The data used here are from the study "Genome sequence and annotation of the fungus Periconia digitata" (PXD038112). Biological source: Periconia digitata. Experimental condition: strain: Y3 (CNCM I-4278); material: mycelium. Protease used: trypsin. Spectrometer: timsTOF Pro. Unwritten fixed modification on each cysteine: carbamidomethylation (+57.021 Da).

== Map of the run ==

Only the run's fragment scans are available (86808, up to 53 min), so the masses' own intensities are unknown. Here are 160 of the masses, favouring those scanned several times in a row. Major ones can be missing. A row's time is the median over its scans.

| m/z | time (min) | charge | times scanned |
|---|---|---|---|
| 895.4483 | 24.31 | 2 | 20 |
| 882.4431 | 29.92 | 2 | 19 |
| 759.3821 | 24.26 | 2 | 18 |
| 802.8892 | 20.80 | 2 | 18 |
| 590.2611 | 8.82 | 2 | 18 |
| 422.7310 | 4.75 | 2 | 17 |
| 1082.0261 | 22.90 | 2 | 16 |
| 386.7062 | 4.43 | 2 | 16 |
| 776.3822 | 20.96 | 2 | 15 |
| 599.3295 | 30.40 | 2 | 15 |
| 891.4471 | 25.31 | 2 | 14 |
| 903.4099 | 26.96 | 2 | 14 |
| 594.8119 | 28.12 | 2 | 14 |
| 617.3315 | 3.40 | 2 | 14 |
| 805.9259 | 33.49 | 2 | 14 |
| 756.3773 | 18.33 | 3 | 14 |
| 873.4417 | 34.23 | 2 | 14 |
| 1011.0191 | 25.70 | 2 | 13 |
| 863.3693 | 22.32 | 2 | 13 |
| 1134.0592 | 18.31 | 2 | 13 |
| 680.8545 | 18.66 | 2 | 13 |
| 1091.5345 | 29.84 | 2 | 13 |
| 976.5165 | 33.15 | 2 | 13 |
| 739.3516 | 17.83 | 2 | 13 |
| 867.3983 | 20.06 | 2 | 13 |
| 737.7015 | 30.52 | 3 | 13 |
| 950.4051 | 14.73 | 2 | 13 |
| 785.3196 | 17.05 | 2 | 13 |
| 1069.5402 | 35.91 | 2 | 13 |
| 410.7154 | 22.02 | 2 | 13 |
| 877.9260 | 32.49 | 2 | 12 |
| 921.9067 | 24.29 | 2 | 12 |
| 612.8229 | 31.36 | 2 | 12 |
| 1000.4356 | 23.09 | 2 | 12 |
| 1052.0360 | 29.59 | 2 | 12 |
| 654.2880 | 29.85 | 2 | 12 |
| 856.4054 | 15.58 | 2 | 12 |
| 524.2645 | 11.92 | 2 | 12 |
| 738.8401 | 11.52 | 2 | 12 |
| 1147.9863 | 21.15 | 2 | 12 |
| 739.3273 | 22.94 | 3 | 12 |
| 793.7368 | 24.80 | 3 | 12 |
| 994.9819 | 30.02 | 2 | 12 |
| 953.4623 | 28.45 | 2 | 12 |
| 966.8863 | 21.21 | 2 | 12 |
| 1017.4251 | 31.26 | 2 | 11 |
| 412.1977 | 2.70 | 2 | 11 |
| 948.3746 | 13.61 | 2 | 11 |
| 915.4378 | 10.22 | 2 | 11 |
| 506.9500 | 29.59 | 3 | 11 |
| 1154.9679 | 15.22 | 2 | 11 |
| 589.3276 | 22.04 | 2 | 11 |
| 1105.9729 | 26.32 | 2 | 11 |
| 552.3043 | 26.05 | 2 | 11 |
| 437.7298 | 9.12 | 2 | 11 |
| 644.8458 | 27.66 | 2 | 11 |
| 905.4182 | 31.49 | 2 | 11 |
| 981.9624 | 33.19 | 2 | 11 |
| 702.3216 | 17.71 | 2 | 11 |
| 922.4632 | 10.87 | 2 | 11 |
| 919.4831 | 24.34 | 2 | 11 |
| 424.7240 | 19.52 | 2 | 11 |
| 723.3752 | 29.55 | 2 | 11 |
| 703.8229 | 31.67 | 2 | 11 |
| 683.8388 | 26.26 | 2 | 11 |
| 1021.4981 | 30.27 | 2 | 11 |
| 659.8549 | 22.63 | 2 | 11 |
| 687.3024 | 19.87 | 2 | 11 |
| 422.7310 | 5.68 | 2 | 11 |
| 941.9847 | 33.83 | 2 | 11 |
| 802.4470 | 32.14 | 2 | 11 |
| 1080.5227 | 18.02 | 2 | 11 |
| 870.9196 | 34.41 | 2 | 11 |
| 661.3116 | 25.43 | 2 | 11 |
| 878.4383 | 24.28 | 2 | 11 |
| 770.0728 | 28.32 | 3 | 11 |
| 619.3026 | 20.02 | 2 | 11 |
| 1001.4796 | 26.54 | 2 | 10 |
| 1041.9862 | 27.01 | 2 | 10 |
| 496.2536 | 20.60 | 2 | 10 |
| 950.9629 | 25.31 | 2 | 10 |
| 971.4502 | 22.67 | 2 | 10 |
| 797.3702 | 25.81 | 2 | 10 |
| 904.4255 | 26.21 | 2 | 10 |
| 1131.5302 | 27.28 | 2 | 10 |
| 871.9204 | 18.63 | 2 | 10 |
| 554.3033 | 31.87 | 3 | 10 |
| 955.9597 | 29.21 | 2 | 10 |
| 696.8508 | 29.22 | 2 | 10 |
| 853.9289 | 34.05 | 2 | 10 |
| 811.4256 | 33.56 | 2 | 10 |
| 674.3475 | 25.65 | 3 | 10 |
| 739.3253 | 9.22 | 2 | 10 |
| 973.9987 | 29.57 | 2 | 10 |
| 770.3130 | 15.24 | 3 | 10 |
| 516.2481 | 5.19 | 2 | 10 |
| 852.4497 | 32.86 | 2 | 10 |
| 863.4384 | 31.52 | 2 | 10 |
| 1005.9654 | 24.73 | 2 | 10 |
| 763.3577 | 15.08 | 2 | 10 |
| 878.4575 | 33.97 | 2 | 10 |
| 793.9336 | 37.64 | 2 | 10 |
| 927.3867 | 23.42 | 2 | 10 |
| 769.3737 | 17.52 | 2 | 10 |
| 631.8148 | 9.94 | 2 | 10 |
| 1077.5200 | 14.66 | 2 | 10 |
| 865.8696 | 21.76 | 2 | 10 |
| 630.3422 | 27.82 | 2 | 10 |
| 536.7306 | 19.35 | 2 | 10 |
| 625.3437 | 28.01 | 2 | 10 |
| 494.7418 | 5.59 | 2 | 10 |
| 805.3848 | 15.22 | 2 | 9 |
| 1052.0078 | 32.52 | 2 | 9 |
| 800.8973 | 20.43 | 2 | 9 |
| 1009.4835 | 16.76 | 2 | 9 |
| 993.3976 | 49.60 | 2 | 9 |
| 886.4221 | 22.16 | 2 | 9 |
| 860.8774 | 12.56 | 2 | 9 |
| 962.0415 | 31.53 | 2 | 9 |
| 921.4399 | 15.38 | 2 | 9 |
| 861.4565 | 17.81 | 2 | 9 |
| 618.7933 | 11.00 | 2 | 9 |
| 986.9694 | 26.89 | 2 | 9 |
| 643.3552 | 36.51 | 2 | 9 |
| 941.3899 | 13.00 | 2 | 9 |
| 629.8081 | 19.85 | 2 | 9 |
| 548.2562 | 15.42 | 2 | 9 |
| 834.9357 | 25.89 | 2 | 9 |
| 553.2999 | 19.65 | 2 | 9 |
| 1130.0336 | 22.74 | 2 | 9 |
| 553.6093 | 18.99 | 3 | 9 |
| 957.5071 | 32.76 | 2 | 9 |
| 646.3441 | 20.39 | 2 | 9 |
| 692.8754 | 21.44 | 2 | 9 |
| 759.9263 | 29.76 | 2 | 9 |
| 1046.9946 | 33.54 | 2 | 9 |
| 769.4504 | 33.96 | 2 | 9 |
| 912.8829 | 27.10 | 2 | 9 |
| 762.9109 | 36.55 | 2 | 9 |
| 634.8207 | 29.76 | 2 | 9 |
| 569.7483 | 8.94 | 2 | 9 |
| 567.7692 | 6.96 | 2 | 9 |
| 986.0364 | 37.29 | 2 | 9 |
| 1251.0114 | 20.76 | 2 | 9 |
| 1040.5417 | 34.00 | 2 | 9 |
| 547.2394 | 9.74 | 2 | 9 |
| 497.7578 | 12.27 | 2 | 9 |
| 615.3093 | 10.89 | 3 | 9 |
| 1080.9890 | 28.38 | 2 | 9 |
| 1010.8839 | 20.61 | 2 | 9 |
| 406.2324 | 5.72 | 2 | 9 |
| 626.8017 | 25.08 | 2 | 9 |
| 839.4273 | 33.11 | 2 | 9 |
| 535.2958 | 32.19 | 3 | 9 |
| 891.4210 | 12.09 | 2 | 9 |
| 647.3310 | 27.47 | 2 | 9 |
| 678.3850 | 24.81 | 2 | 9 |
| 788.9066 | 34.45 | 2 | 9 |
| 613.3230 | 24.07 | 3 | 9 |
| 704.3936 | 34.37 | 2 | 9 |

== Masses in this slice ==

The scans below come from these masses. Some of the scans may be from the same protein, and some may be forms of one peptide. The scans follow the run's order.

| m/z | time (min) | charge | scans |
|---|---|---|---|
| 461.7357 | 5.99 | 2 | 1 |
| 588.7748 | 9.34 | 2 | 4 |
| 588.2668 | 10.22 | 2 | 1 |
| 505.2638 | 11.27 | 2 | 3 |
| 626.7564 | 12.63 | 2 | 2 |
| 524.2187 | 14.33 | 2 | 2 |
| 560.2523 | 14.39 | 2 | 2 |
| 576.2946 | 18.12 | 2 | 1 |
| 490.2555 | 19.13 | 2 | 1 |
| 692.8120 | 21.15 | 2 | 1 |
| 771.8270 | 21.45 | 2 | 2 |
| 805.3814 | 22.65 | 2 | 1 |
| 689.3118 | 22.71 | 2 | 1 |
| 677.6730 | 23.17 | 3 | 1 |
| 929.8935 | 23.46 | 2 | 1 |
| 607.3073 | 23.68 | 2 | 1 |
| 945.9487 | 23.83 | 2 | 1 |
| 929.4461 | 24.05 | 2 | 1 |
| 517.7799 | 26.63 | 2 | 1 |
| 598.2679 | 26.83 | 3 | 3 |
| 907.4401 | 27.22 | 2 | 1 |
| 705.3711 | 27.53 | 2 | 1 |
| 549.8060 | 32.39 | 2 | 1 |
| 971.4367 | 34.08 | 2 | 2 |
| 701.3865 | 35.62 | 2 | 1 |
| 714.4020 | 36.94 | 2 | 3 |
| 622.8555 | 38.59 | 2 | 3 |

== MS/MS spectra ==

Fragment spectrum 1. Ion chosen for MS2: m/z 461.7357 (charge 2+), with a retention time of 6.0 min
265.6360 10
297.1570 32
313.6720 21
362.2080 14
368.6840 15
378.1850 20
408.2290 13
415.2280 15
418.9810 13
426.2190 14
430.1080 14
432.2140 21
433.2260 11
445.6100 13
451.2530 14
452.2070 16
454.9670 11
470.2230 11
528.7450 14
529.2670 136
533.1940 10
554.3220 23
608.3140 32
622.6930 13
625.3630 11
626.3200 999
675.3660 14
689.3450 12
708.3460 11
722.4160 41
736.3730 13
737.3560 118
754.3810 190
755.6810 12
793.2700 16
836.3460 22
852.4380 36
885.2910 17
Identified fragments: y4+ at 432.2140; y5+ +P at 529.2670; y6+ +P at 626.3200; y6++ at 313.6720; y7+ +Q at 754.3810; y8++ +P at 426.2190; b3+ +APQ at 297.1570; y6-H2O+ at 608.3140; y7-H2O+ at 736.3730; y7-NH3+ at 737.3560; y7-H2O++ at 368.6840; internal PPAAD at 452.2070
Candidate: APQPPAADR
ID confidence: 99%

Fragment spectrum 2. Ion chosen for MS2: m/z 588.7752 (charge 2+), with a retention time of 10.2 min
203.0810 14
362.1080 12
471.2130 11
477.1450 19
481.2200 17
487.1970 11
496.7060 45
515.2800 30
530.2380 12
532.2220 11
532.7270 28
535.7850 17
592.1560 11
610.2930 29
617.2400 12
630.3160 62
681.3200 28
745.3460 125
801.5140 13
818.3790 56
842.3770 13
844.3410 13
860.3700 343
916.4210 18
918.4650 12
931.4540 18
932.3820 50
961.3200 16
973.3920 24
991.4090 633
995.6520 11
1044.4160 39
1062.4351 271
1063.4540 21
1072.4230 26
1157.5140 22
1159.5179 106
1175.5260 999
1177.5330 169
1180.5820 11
Identified fragments: y5+ at 630.3160; y6+ +D at 745.3460; y7+ +D at 860.3700; y8+ +M at 991.4090; y9+ +A at 1062.4351; b8+ at 932.3820; y8-H2O+ at 973.3920; y8-H2O++ at 487.1970; precursor+ at 1175.5260
Candidate: LAMDDDDRPK isolated at M+1
ID confidence: 99%

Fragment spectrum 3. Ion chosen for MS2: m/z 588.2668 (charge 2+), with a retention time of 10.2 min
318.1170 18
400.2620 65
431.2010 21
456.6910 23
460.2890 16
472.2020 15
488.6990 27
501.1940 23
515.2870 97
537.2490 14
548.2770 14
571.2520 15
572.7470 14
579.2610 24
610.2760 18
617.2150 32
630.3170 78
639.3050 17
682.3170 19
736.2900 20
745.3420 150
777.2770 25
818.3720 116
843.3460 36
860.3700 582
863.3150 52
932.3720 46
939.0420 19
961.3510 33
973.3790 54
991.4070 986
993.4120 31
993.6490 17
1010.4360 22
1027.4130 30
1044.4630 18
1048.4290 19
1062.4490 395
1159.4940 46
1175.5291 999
Identified fragments: y3+ +RPK at 400.2620; y4+ +D at 515.2870; y5+ +D at 630.3170; y6+ +D at 745.3420; y7+ +D at 860.3700; y8+ +M at 991.4070; y9+ +A at 1062.4490; b8+ at 932.3720; y7-NH3+ at 843.3460; precursor-H2O++ at 579.2610; precursor+ at 1175.5291
Candidate: LAMDDDDRPK
ID confidence: 99%

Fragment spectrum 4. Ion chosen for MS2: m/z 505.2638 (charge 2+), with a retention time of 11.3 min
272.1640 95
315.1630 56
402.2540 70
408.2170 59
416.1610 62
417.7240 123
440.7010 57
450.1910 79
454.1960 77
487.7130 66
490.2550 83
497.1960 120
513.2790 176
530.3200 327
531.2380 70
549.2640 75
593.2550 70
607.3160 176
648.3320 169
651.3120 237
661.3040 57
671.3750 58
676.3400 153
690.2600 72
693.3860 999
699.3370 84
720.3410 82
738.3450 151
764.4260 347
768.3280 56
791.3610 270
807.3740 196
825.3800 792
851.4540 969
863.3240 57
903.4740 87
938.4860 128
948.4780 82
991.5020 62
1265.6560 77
Identified fragments: y5+ at 530.3200; y6+ +Y at 693.3860; y7+ +A at 764.4260; y8+ +S at 851.4540; y9+ +S at 938.4860; internal SAYQ at 450.1910
Candidate: ASSAYQVVGK
ID confidence: 99%

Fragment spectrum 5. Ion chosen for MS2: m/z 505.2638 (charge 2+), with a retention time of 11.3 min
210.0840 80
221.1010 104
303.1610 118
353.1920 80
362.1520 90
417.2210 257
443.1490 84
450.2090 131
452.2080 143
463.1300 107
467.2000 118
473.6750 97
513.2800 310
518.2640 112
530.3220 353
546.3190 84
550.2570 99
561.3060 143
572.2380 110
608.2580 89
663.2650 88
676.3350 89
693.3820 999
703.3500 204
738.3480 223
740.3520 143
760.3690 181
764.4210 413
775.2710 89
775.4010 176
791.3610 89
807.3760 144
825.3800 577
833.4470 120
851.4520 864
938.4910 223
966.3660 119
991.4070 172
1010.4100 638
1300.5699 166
Same precursor as scan 4 and at about the same time. Shared peaks include that scan's y5+, y6+, y7+, y8+ and y9+.
Identified fragments: y5+ at 530.3220; y6+ +Y at 693.3820; y7+ +A at 764.4210; y8+ +S at 851.4520; y9+ +S at 938.4910; b6+ at 608.2580; y8-H2O+ at 833.4470; y8-H2O++ at 417.2210
Candidate: ASSAYQVVGK
ID confidence: 99%

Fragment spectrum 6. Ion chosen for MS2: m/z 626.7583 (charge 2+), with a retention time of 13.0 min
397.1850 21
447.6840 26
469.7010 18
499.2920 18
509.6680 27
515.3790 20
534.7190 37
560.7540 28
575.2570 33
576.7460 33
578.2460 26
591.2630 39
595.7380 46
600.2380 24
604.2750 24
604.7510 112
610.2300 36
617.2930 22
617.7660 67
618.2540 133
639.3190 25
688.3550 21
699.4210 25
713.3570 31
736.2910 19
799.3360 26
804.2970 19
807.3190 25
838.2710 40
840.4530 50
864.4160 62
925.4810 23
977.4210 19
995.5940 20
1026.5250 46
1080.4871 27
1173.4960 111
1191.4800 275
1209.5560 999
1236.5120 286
Identified fragments: -
Candidate: unidentified

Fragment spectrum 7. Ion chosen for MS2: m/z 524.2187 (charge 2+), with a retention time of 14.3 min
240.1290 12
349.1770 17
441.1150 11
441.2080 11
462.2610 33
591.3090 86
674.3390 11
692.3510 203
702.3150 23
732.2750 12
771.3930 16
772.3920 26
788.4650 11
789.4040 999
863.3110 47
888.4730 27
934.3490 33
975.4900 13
Against scan 3, the neutral mass is about 128.10 Da lighter. Shifted by that mass: scan 3's y7+ to 732.2750 (y6+ here), y8+ to 863.3110 (y7+ here), y9+ to 934.3490 (y8+ here).
Identified fragments: y6+ at 732.2750; y7+ +M at 863.3110; y8+ +A at 934.3490
Candidate: LAMDDDDRP
ID confidence: 85%

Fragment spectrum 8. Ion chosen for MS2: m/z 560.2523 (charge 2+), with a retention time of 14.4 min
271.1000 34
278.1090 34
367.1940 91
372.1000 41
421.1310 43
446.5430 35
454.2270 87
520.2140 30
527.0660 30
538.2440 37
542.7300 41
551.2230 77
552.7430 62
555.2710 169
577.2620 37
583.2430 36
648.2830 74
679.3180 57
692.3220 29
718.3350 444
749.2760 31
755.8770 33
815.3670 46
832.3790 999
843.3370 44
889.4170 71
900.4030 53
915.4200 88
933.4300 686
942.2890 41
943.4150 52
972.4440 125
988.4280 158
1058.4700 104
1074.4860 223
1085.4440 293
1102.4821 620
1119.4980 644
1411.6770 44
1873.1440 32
Identified fragments: y3+ +GYK at 367.1940; y4+ +S at 454.2270; y5+ +T at 555.2710; y6+ +Y at 718.3350; y7+ +N at 832.3790; y8+ +T at 933.4300; y5-NH3+ at 538.2440; y8-H2O+ at 915.4200; b5-H2O+ at 648.2830; precursor+ at 1119.4980; internal NY at 278.1090
Candidate: WTNYTSGYK
ID confidence: 99%

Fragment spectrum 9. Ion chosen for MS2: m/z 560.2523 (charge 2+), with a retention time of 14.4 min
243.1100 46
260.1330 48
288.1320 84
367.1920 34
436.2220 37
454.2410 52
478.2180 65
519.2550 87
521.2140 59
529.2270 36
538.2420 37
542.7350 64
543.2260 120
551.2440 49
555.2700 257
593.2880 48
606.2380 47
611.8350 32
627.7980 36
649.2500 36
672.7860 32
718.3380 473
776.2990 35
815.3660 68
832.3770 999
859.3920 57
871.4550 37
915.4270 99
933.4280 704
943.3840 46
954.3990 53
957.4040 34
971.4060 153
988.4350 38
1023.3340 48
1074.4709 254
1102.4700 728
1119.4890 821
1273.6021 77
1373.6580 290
Same precursor as scan 8 and at about the same time. The peaks in common include scan 8's y3+, y5+, y6+, y7+ and y8+.
Identified fragments: y3+ +GYK at 367.1920; y5+ +TS at 555.2700; y6+ +Y at 718.3380; y7+ +N at 832.3770; y8+ +T at 933.4280; b2+ +WT at 288.1320; y4-H2O+ at 436.2220; y5-NH3+ at 538.2420; y7-NH3+ at 815.3660; y8-H2O+ at 915.4270; b5-NH3+ at 649.2500; a2+ at 260.1330; precursor-H2O++ at 551.2440
Candidate: WTNYTSGYK
ID confidence: 99%

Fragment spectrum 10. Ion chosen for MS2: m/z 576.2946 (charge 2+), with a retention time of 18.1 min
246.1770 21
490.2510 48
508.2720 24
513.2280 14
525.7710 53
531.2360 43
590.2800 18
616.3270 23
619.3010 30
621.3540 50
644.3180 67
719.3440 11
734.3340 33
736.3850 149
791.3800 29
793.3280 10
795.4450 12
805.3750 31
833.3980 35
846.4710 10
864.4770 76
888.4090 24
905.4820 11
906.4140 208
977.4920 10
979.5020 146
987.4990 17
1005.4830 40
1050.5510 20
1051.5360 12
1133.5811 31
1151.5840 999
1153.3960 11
Identified fragments: y2+ +VK at 246.1770; y4+ +FD at 508.2720; y5+ +I at 621.3540; y6+ +D at 736.3850; y7+ +K at 864.4770; y8+ +D at 979.5020; y8++ at 490.2510; y9+ +A at 1050.5510; y9++ at 525.7710; b5+ at 531.2360; b6+ +I at 644.3180; b7+ +F at 791.3800; b8+ +D at 906.4140; b9+ +V at 1005.4830; y6-NH3+ at 719.3440; y7-H2O+ at 846.4710; b5-H2O+ at 513.2280; b8-H2O+ at 888.4090; a6+ at 616.3270; precursor+ at 1151.5840
Candidate: TADKDIFDVK
ID confidence: 99%

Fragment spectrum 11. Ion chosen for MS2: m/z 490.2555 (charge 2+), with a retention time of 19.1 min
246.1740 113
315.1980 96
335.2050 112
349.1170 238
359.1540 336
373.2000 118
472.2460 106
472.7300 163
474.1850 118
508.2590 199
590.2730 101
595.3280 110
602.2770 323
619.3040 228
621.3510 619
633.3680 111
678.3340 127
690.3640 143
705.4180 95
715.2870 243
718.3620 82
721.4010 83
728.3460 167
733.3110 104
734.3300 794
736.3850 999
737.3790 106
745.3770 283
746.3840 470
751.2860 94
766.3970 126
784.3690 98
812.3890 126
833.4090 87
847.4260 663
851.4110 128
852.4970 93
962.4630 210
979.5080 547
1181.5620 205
Relative to scan 10, the neutral mass is about 172.08 Da lighter. The peaks in common include that scan's y5+ and y6+. Shifted by that mass: scan 10's b5+ to 359.1540 (b3+ here), b7+ to 619.3040 (b5+ here), b8+ to 734.3300 (b6+ here), b9+ to 833.4090 (b7+ here).
Identified fragments: y5+ at 621.3510; y6+ +D at 736.3850; b3+ +DKD at 359.1540; b5+ +IF at 619.3040; b6+ +D at 734.3300; b7+ +V at 833.4090; y6-H2O+ at 718.3620; b5-NH3+ at 602.2770; precursor+ at 979.5080
Candidate: DKDIFDVK
ID confidence: 99%

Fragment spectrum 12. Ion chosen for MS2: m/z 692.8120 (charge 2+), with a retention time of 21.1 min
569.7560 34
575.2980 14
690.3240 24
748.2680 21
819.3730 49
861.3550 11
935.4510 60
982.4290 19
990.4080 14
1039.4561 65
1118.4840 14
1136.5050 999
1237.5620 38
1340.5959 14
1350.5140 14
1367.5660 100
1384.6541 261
Identified fragments: y5+ at 575.2980; y6+ +D at 690.3240; y7+ +E at 819.3730; y8+ +Y at 982.4290; y9+ +G at 1039.4561; y10+ +P at 1136.5050; y11+ +T at 1237.5620; y10-H2O+ at 1118.4840
Candidate: FTPGYEDADIEK
ID confidence: 99%

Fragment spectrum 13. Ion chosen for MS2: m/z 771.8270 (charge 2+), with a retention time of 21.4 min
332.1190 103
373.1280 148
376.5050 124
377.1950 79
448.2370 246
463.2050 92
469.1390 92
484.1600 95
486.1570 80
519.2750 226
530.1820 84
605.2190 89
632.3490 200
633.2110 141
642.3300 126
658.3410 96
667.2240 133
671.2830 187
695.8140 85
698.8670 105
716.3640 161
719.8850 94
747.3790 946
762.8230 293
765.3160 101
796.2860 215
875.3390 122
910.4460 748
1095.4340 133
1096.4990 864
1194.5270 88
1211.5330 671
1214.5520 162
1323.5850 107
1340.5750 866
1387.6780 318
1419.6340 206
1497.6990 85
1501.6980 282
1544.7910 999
Identified fragments: y3+ +TEK at 377.1950; y4+ +A at 448.2370; y5+ +A at 519.2750; y6+ +L at 632.3490; y7+ +D at 747.3790; y8+ +Y at 910.4460; y10+ +GE at 1096.4990; y11+ +D at 1211.5330; y12+ +E at 1340.5750; b3+ +AME at 332.1190; b6+ +DGE at 633.2110; b7+ +Y at 796.2860; b10+ +DLA at 1095.4340; y11-NH3+ at 1194.5270; b5-H2O+ at 486.1570; a6+ at 605.2190; precursor-H2O++ at 762.8230
Candidate: AMEDGEYDLAATEK
ID confidence: 99%

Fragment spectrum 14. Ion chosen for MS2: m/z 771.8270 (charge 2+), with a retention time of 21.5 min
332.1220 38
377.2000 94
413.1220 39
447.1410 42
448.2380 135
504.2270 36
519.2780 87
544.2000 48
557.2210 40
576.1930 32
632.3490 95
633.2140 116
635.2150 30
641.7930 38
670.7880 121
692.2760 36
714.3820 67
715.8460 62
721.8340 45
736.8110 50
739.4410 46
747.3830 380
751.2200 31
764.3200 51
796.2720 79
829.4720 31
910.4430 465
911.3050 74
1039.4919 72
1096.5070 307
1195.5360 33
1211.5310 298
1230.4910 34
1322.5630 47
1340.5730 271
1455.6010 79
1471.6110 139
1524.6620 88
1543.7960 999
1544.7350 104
Same precursor as scan 13 and at about the same time. Recurring here: scan 13's y4+, y5+, y6+, y7+, y8+, y10+, y11+ and y12+.
Identified fragments: y3+ +TEK at 377.2000; y4+ +A at 448.2380; y5+ +A at 519.2780; y6+ +L at 632.3490; y7+ +D at 747.3830; y8+ +Y at 910.4430; y9+ +E at 1039.4919; y10+ +G at 1096.5070; y11+ +D at 1211.5310; y12+ +E at 1340.5730; y12++ at 670.7880; y13+ +M at 1471.6110; b3+ +AME at 332.1220; b6+ +DGE at 633.2140; b7+ +Y at 796.2720; b8+ +D at 911.3050; y12-H2O+ at 1322.5630
Candidate: AMEDGEYDLAATEK
ID confidence: 99%

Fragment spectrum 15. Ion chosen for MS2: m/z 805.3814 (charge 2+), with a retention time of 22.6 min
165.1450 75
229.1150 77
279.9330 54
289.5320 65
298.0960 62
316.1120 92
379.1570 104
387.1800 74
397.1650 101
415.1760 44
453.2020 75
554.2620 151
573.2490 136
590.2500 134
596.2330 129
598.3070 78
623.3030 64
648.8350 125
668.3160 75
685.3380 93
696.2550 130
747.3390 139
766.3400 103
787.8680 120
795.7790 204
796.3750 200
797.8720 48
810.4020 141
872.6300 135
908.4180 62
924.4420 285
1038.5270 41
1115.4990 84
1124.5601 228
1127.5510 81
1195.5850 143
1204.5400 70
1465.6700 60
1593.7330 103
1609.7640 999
Identified fragments: y8+ at 810.4020; y9+ +N at 924.4420; y11+ +SL at 1124.5601; y12+ +A at 1195.5850; y12++ at 598.3070; b3+ +EGE at 316.1120; b4+ +V at 415.1760; b6+ +AS at 573.2490; b12+ at 1204.5400; y11-NH3++ at 554.2620; b4-H2O+ at 397.1650; b7-H2O+ at 668.3160; precursor-H2O++ at 796.3750; precursor+ at 1609.7640
Candidate: EGEVASLNSSMVASTK
ID confidence: 90%

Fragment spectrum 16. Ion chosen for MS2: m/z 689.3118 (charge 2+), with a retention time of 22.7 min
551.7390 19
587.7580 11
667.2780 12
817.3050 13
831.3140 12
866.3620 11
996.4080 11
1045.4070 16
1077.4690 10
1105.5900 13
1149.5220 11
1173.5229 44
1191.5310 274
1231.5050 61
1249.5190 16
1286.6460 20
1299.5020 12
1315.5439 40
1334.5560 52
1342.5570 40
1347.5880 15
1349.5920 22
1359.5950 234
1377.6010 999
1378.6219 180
Identified fragments: y9+ at 1149.5220
Candidate: LDEETLQQMDR
ID confidence: 60%

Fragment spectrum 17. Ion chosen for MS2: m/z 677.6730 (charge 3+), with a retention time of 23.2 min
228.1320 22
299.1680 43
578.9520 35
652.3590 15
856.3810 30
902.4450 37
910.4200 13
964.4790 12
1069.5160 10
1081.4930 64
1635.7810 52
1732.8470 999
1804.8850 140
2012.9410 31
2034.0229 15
Identified fragments: y8+ at 856.3810; y10+ +PQ at 1081.4930; y16+ at 1635.7810; y17+ +P at 1732.8470; y18++ +A at 902.4450; b2+ +NL at 228.1320; b3+ +A at 299.1680
Candidate: NLAPPSTLGVPQPSHDSASR
ID confidence: 90%

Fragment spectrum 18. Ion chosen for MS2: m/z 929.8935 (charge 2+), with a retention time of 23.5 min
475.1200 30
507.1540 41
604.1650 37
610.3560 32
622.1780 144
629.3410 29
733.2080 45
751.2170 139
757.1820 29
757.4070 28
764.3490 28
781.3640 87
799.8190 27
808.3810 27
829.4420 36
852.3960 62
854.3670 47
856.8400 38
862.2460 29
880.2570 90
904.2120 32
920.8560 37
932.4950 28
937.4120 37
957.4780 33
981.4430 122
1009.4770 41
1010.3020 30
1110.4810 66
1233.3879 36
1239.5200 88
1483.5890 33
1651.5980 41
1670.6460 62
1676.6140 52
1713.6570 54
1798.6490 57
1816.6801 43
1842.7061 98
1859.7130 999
Identified fragments: -
Candidate: none found

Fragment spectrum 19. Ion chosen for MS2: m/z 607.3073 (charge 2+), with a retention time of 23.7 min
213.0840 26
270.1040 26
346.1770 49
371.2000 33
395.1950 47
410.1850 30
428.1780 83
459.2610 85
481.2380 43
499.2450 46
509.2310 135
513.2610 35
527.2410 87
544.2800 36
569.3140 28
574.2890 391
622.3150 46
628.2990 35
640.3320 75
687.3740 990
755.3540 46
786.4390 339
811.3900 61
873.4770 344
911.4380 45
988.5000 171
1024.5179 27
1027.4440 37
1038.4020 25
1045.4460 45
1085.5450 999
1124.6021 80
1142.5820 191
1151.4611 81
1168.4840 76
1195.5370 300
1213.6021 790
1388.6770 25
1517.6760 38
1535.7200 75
Identified fragments: y3+ +NGR at 346.1770; y4+ +I at 459.2610; y5+ +D at 574.2890; y6+ +I at 687.3740; y7+ +V at 786.4390; y8+ +S at 873.4770; y9+ +D at 988.5000; y10+ +P at 1085.5450; y11+ +G at 1142.5820; b5+ at 428.1780; b6+ +V at 527.2410; b7+ +I at 640.3320; b8+ +D at 755.3540; b6-H2O+ at 509.2310; b7-H2O+ at 622.3150; a6+ at 499.2450; precursor+ at 1213.6021; internal PD at 213.0840
Candidate: AGPDSVIDINGR
ID confidence: 99%

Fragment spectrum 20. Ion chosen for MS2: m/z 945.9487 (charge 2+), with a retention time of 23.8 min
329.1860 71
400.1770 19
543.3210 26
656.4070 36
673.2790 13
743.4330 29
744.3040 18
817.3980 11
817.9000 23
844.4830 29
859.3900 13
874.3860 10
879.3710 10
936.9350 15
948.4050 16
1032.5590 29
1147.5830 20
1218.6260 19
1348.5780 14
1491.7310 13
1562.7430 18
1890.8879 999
Identified fragments: y3+ +PGR at 329.1860; y5+ +TL at 543.3210; y6+ +L at 656.4070; y7+ +S at 743.4330; y8+ +T at 844.4830; y10+ +ST at 1032.5590; y11+ +D at 1147.5830; y12+ +A at 1218.6260; y15+ +GSE at 1491.7310; y17++ +AA at 817.3980; b4+ at 400.1770; b7+ +GSE at 673.2790; b8+ +A at 744.3040; b14+ at 1348.5780; b16+ +TL at 1562.7430; precursor-H2O++ at 936.9350; precursor+ at 1890.8879
Candidate: EQAAGSEADSTTSLTLPGR
ID confidence: 99%

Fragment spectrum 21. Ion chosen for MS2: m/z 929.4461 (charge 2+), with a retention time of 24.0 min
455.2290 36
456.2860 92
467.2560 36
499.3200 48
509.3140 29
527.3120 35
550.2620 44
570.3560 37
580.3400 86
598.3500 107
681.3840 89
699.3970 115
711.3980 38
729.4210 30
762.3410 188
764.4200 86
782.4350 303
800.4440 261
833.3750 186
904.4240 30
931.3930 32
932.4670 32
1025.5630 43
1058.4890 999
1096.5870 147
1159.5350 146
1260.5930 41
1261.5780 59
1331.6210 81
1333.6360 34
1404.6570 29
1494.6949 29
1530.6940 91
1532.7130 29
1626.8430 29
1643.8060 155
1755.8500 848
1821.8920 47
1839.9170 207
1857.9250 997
Identified fragments: y6+ at 550.2620; y8+ +PD at 762.3410; y9+ +A at 833.3750; y10+ +A at 904.4240; y12+ +PG at 1058.4890; y13+ +T at 1159.5350; y14+ +T at 1260.5930; y15+ +A at 1331.6210; y18+ +AGA at 1530.6940; y19+ +L at 1643.8060; b5+ at 456.2860; b6+ +A at 527.3120; b7+ +A at 598.3500; b8+ +T at 699.3970; b9+ +T at 800.4440; b12+ +PGA at 1025.5630; b13+ +A at 1096.5870; b6-H2O+ at 509.3140; b7-H2O+ at 580.3400; b8-H2O+ at 681.3840; b9-H2O+ at 782.4350; a6+ at 499.3200; a7+ at 570.3560; precursor+ at 1857.9250
Candidate: TILAGAATTPGAAPDSGMGAK
ID confidence: 90%

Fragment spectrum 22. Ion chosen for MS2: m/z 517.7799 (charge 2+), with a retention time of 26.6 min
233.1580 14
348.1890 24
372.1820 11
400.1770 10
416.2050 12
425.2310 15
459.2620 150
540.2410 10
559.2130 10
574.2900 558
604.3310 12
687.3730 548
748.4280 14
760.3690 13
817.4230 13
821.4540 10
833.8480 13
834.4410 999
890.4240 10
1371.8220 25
Identified fragments: y4+ at 459.2620; y5+ +D at 574.2900; y6+ +I at 687.3730; y7+ +F at 834.4410; b3+ +SIF at 348.1890; internal DANV at 400.1770
Candidate: SIFIDANVR
ID confidence: 99%

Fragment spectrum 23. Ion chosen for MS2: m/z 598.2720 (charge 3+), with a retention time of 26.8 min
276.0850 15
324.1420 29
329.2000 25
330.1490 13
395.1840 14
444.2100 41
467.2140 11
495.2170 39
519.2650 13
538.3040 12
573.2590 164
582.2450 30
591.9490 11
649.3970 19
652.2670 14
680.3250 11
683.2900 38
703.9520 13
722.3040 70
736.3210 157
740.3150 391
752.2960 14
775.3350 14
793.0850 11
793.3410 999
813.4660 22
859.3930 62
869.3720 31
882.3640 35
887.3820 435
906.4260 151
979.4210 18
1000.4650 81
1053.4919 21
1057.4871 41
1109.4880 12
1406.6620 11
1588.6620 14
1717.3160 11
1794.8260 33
Identified fragments: y5+ at 573.2590; y6+ +Y at 736.3210; y7+ +G at 793.3410; y8+ +I at 906.4260; y9+ +F at 1053.4919; b4+ at 495.2170; b5+ +S at 582.2450; b6+ +T at 683.2900; b7+ +G at 740.3150; b8+ +F at 887.3820; b9+ +I at 1000.4650; b10+ +G at 1057.4871; y7-H2O+ at 775.3350; b7-H2O+ at 722.3040; b8-H2O+ at 869.3720; a8+ at 859.3930
Candidate: HDEISTGFIGYEDGPR
ID confidence: 99%

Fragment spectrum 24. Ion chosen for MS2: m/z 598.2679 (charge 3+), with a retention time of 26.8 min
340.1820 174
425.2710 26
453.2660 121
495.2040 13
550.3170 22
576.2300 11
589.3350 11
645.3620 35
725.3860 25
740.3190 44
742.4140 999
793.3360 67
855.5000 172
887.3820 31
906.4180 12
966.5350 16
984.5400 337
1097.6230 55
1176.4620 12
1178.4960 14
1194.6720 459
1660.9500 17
Same precursor as scan 23 and at about the same time. Shared peaks include scan 23's b7+, b8+, y7+ and y8+.
Identified fragments: y7+ at 793.3360; y8+ +I at 906.4180; b7+ at 740.3190; b8+ +F at 887.3820
Candidate: HDEISTGFIGYEDGPR
ID confidence: 60%

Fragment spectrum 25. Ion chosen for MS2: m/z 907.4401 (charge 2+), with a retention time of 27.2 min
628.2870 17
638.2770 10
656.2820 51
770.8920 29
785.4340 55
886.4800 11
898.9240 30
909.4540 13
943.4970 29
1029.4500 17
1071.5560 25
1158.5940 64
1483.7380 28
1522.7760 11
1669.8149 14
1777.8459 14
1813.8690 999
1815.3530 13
Identified fragments: y7+ at 785.4340; y8+ +T at 886.4800; y9+ +G at 943.4970; y10+ +Q at 1071.5560; y11+ +S at 1158.5940; y14+ +PDI at 1483.7380; y15++ +G at 770.8920; y16+ +E at 1669.8149; b7+ at 656.2820; b11+ at 1029.4500; y15-H2O+ at 1522.7760; b7-H2O+ at 638.2770; a7+ at 628.2870; precursor-NH3++ at 898.9240; precursor+ at 1813.8690
Candidate: GSEGPDISQGTPVDEVVK
ID confidence: 90%

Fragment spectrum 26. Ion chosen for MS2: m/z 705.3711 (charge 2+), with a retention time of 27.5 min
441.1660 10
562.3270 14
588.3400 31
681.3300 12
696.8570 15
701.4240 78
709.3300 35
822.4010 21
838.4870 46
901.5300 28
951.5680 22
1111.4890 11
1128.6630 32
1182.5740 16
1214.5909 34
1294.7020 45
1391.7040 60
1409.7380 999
Identified fragments: y6+ at 588.3400; y7+ +L at 701.4240; y8+ +H at 838.4870; y9+ +L at 951.5680; y11++ +TA at 562.3270; y13+ +GN at 1294.7020; b7+ at 709.3300; b8+ +L at 822.4010; b5-H2O+ at 441.1660; precursor-NH3++ at 696.8570; precursor+ at 1409.7380
Candidate: DGNTALHLAATLGR
ID confidence: 90%

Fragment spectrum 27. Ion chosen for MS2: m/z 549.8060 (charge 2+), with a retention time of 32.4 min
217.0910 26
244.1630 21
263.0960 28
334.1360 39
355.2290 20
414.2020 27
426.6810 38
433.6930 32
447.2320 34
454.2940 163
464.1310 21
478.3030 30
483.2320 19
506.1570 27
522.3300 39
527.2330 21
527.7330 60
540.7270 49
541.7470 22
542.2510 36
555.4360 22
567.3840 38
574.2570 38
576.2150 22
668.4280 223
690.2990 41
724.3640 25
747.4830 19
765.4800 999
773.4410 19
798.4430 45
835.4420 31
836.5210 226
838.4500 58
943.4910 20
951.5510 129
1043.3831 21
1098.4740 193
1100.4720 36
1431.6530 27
Identified fragments: y2+ +PK at 244.1630; y4+ +PL at 454.2940; y5+ +L at 567.3840; y6+ +T at 668.4280; y7+ +P at 765.4800; y8+ +A at 836.5210; y9+ +D at 951.5510; b2+ +FD at 263.0960; b3+ +A at 334.1360; y7-H2O+ at 747.4830; b7-H2O+ at 724.3640
Candidate: FDAPTLPLPK
ID confidence: 99%

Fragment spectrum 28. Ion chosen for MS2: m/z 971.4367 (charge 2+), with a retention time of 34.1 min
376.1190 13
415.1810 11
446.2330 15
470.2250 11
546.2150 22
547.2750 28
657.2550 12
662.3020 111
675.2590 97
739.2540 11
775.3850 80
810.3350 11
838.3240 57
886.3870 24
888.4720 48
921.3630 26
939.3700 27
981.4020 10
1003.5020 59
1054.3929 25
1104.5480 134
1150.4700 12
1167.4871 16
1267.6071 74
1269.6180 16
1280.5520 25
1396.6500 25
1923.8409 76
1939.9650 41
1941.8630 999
Identified fragments: y4+ at 446.2330; y5+ +T at 547.2750; y6+ +D at 662.3020; y7+ +L at 775.3850; y8+ +L at 888.4720; y9+ +D at 1003.5020; y10+ +T at 1104.5480; y11+ +Y at 1267.6071; y12+ +E at 1396.6500; y15++ +EDM at 886.3870; b4+ at 415.1810; b5+ +M at 546.2150; b6+ +E at 675.2590; b7+ +Y at 838.3240; b8+ +T at 939.3700; b9+ +D at 1054.3929; b10+ +L at 1167.4871; b11+ +L at 1280.5520; b6-H2O+ at 657.2550; b8-H2O+ at 921.3630; precursor+ at 1941.8630
Candidate: VAEDMEYTDLLDTAAER
ID confidence: 99%

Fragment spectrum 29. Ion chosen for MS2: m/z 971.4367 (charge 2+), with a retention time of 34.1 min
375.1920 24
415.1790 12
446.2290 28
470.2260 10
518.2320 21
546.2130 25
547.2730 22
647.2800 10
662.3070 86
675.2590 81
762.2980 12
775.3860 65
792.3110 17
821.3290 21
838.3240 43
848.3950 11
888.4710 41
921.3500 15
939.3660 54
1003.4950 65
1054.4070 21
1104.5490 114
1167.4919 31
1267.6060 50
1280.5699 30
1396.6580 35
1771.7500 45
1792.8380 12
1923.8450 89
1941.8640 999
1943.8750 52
Same precursor as scan 28 and at about the same time. Shared peaks include that scan's y5+, y6+, y7+, y8+, y9+, y10+, y11+ and y12+.
Identified fragments: y3+ +AER at 375.1920; y4+ +A at 446.2290; y5+ +T at 547.2730; y6+ +D at 662.3070; y7+ +L at 775.3860; y8+ +L at 888.4710; y9+ +D at 1003.4950; y10+ +T at 1104.5490; y11+ +Y at 1267.6060; y12+ +E at 1396.6580; y15+ +EDM at 1771.7500; b4+ at 415.1790; b5+ +M at 546.2130; b6+ +E at 675.2590; b7+ +Y at 838.3240; b8+ +T at 939.3660; b9+ +D at 1054.4070; b10+ +L at 1167.4919; b11+ +L at 1280.5699; b8-H2O+ at 921.3500; precursor+ at 1941.8640
Candidate: VAEDMEYTDLLDTAAER
ID confidence: 99%

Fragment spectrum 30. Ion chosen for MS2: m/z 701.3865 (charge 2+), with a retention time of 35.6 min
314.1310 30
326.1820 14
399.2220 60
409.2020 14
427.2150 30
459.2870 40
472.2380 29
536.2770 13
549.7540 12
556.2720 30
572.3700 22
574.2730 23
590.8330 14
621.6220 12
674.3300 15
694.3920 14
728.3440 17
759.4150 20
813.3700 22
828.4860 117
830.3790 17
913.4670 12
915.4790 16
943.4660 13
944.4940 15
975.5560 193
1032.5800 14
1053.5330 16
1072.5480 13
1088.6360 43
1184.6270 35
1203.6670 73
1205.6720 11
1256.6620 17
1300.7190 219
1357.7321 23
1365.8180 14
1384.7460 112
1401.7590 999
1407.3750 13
Identified fragments: y4+ at 459.2870; y5+ +L at 572.3700; y7+ +QQ at 828.4860; y8+ +F at 975.5560; y9+ +I at 1088.6360; y10+ +D at 1203.6670; y11+ +P at 1300.7190; b3+ +TPD at 314.1310; b4+ +I at 427.2150; b5+ +F at 574.2730; b8+ +QQL at 943.4660; b10+ +QL at 1184.6270; b4-H2O+ at 409.2020; b5-H2O+ at 556.2720; b7-NH3+ at 813.3700; b9-H2O+ at 1053.5330; a4+ at 399.2220; a8+ at 915.4790; precursor+ at 1401.7590
Candidate: TPDIFQQLQLAK
ID confidence: 99%

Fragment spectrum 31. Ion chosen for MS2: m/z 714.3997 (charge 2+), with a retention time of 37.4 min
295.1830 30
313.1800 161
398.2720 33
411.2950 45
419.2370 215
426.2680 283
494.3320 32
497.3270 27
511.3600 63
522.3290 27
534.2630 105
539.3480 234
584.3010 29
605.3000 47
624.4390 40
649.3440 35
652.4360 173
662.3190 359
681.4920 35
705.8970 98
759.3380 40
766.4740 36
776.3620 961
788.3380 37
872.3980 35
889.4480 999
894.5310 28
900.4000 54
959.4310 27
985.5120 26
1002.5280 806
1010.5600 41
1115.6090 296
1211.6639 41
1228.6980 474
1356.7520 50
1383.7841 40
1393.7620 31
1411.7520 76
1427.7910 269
Identified fragments: y3+ +PFR at 419.2370; y4+ +D at 534.2630; y5+ +A at 605.3000; y6+ +G at 662.3190; y7+ +N at 776.3620; y8+ +L at 889.4480; y9+ +L at 1002.5280; y10+ +L at 1115.6090; y11+ +L at 1228.6980; y12+ +Q at 1356.7520; b3+ +AQL at 313.1800; b4+ +L at 426.2680; b5+ +L at 539.3480; b6+ +L at 652.4360; b7+ +N at 766.4740; b9+ +GA at 894.5310; y7-NH3+ at 759.3380; y9-NH3+ at 985.5120; y11-NH3+ at 1211.6639; b5-NH3+ at 522.3290; a4+ at 398.2720; a5+ at 511.3600; a6+ at 624.4390; precursor+ at 1427.7910
Candidate: AQLLLLNGADPFR
ID confidence: 99%

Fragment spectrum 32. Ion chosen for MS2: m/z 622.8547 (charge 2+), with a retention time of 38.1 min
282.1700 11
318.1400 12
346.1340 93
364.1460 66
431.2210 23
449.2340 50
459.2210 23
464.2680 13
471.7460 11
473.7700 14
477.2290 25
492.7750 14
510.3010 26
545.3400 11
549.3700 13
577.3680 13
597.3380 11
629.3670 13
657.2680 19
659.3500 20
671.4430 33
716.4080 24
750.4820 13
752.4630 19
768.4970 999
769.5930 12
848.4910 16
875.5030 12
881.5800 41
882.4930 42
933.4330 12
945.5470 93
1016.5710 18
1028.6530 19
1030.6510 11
Identified fragments: y6+ at 671.4430; y7+ +P at 768.4970; y8+ +I at 881.5800; y9+ +F at 1028.6530; b3+ +ESF at 364.1460; b4+ +I at 477.2290; b3-H2O+ at 346.1340; b4-H2O+ at 459.2210
Candidate: ESFIPAINLLK
ID confidence: 90%

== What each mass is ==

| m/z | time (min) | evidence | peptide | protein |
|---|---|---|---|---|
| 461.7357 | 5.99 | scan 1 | APQPPAADR | Small ribosomal subunit protein uS7m (A0A9W4U7A6) |
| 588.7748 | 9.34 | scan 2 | LAMDDDDRPK isolated at M+1 | PH domain-containing protein (A0A9W4UIK5) |
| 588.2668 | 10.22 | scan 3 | LAMDDDDRPK | PH domain-containing protein (A0A9W4UIK5) |
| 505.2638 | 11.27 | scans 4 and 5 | ASSAYQVVGK | PH domain-containing protein (A0A9W4UIK5) |
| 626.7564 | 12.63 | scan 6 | not assigned | - |
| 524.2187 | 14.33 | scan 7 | LAMDDDDRP | PH domain-containing protein (A0A9W4UIK5) |
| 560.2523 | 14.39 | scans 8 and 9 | WTNYTSGYK | PH domain-containing protein (A0A9W4UIK5) |
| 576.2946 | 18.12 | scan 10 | TADKDIFDVK | PH domain-containing protein (A0A9W4UIK5) |
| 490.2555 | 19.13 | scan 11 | DKDIFDVK | PH domain-containing protein (A0A9W4UIK5) |
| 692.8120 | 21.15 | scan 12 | FTPGYEDADIEK | PH domain-containing protein (A0A9W4UIK5) |
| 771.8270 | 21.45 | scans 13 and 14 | AMEDGEYDLAATEK | PH domain-containing protein (A0A9W4UIK5) |
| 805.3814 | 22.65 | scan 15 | EGEVASLNSSMVASTK | PH domain-containing protein (A0A9W4UIK5) |
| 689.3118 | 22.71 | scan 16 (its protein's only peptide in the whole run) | LDEETLQQMDR (uncertain) | NACHT domain-containing protein (A0A9W4XMG9), if the peptide is right (rests on one peptide) |
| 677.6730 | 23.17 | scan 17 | NLAPPSTLGVPQPSHDSASR | PH domain-containing protein (A0A9W4UIK5) |
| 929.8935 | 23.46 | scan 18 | not assigned | - |
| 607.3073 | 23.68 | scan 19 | AGPDSVIDINGR | PH domain-containing protein (A0A9W4UIK5) |
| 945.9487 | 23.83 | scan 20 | EQAAGSEADSTTSLTLPGR | PH domain-containing protein (A0A9W4UIK5) |
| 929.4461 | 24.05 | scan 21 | TILAGAATTPGAAPDSGMGAK | PH domain-containing protein (A0A9W4UIK5) |
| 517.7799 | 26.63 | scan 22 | SIFIDANVR | PH domain-containing protein (A0A9W4UIK5) |
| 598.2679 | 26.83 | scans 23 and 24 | HDEISTGFIGYEDGPR | PH domain-containing protein (A0A9W4UIK5) |
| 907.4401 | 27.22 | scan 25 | GSEGPDISQGTPVDEVVK | Small ribosomal subunit protein uS7m (A0A9W4U7A6) |
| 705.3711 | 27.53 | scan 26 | DGNTALHLAATLGR | PH domain-containing protein (A0A9W4UIK5) |
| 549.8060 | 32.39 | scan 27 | FDAPTLPLPK | Small ribosomal subunit protein uS7m (A0A9W4U7A6) |
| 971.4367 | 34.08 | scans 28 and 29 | VAEDMEYTDLLDTAAER | PH domain-containing protein (A0A9W4UIK5) |
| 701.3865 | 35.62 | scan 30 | TPDIFQQLQLAK | PH domain-containing protein (A0A9W4UIK5) |
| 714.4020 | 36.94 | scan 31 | AQLLLLNGADPFR | PH domain-containing protein (A0A9W4UIK5) |
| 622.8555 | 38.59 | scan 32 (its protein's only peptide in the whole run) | ESFIPAINLLK | Mitochondrial ATPase (A0A9W4UMP3) (rests on one peptide) |

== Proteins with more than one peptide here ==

- Scans 1, 25 and 27: 3 peptides of Small ribosomal subunit protein uS7m (PDIGIT_LOCUS3796, A0A9W4U7A6). These scans cover residues 67-75, 99-116 and 181-190 of its 365 residues.
- Scans 2, 3, 4, 5, 7, 8, 9, 10, 11, 12, 13, 14, 15, 17, 19, 20, 21, 22, 23, 26, 28, 29, 30 and 31: 19 peptides of PH domain-containing protein (PDIGIT_LOCUS9744, A0A9W4UIK5). These scans cover residues 251-269, 297-308, 311-324, 355-375, 435-447, 485-505, 517-525, 637-672, 946-971, 974-983, 1017-1033, 1190-1199, 1223-1234 and 1296-1309 of its 1377 residues. Scan 24 may belong here too.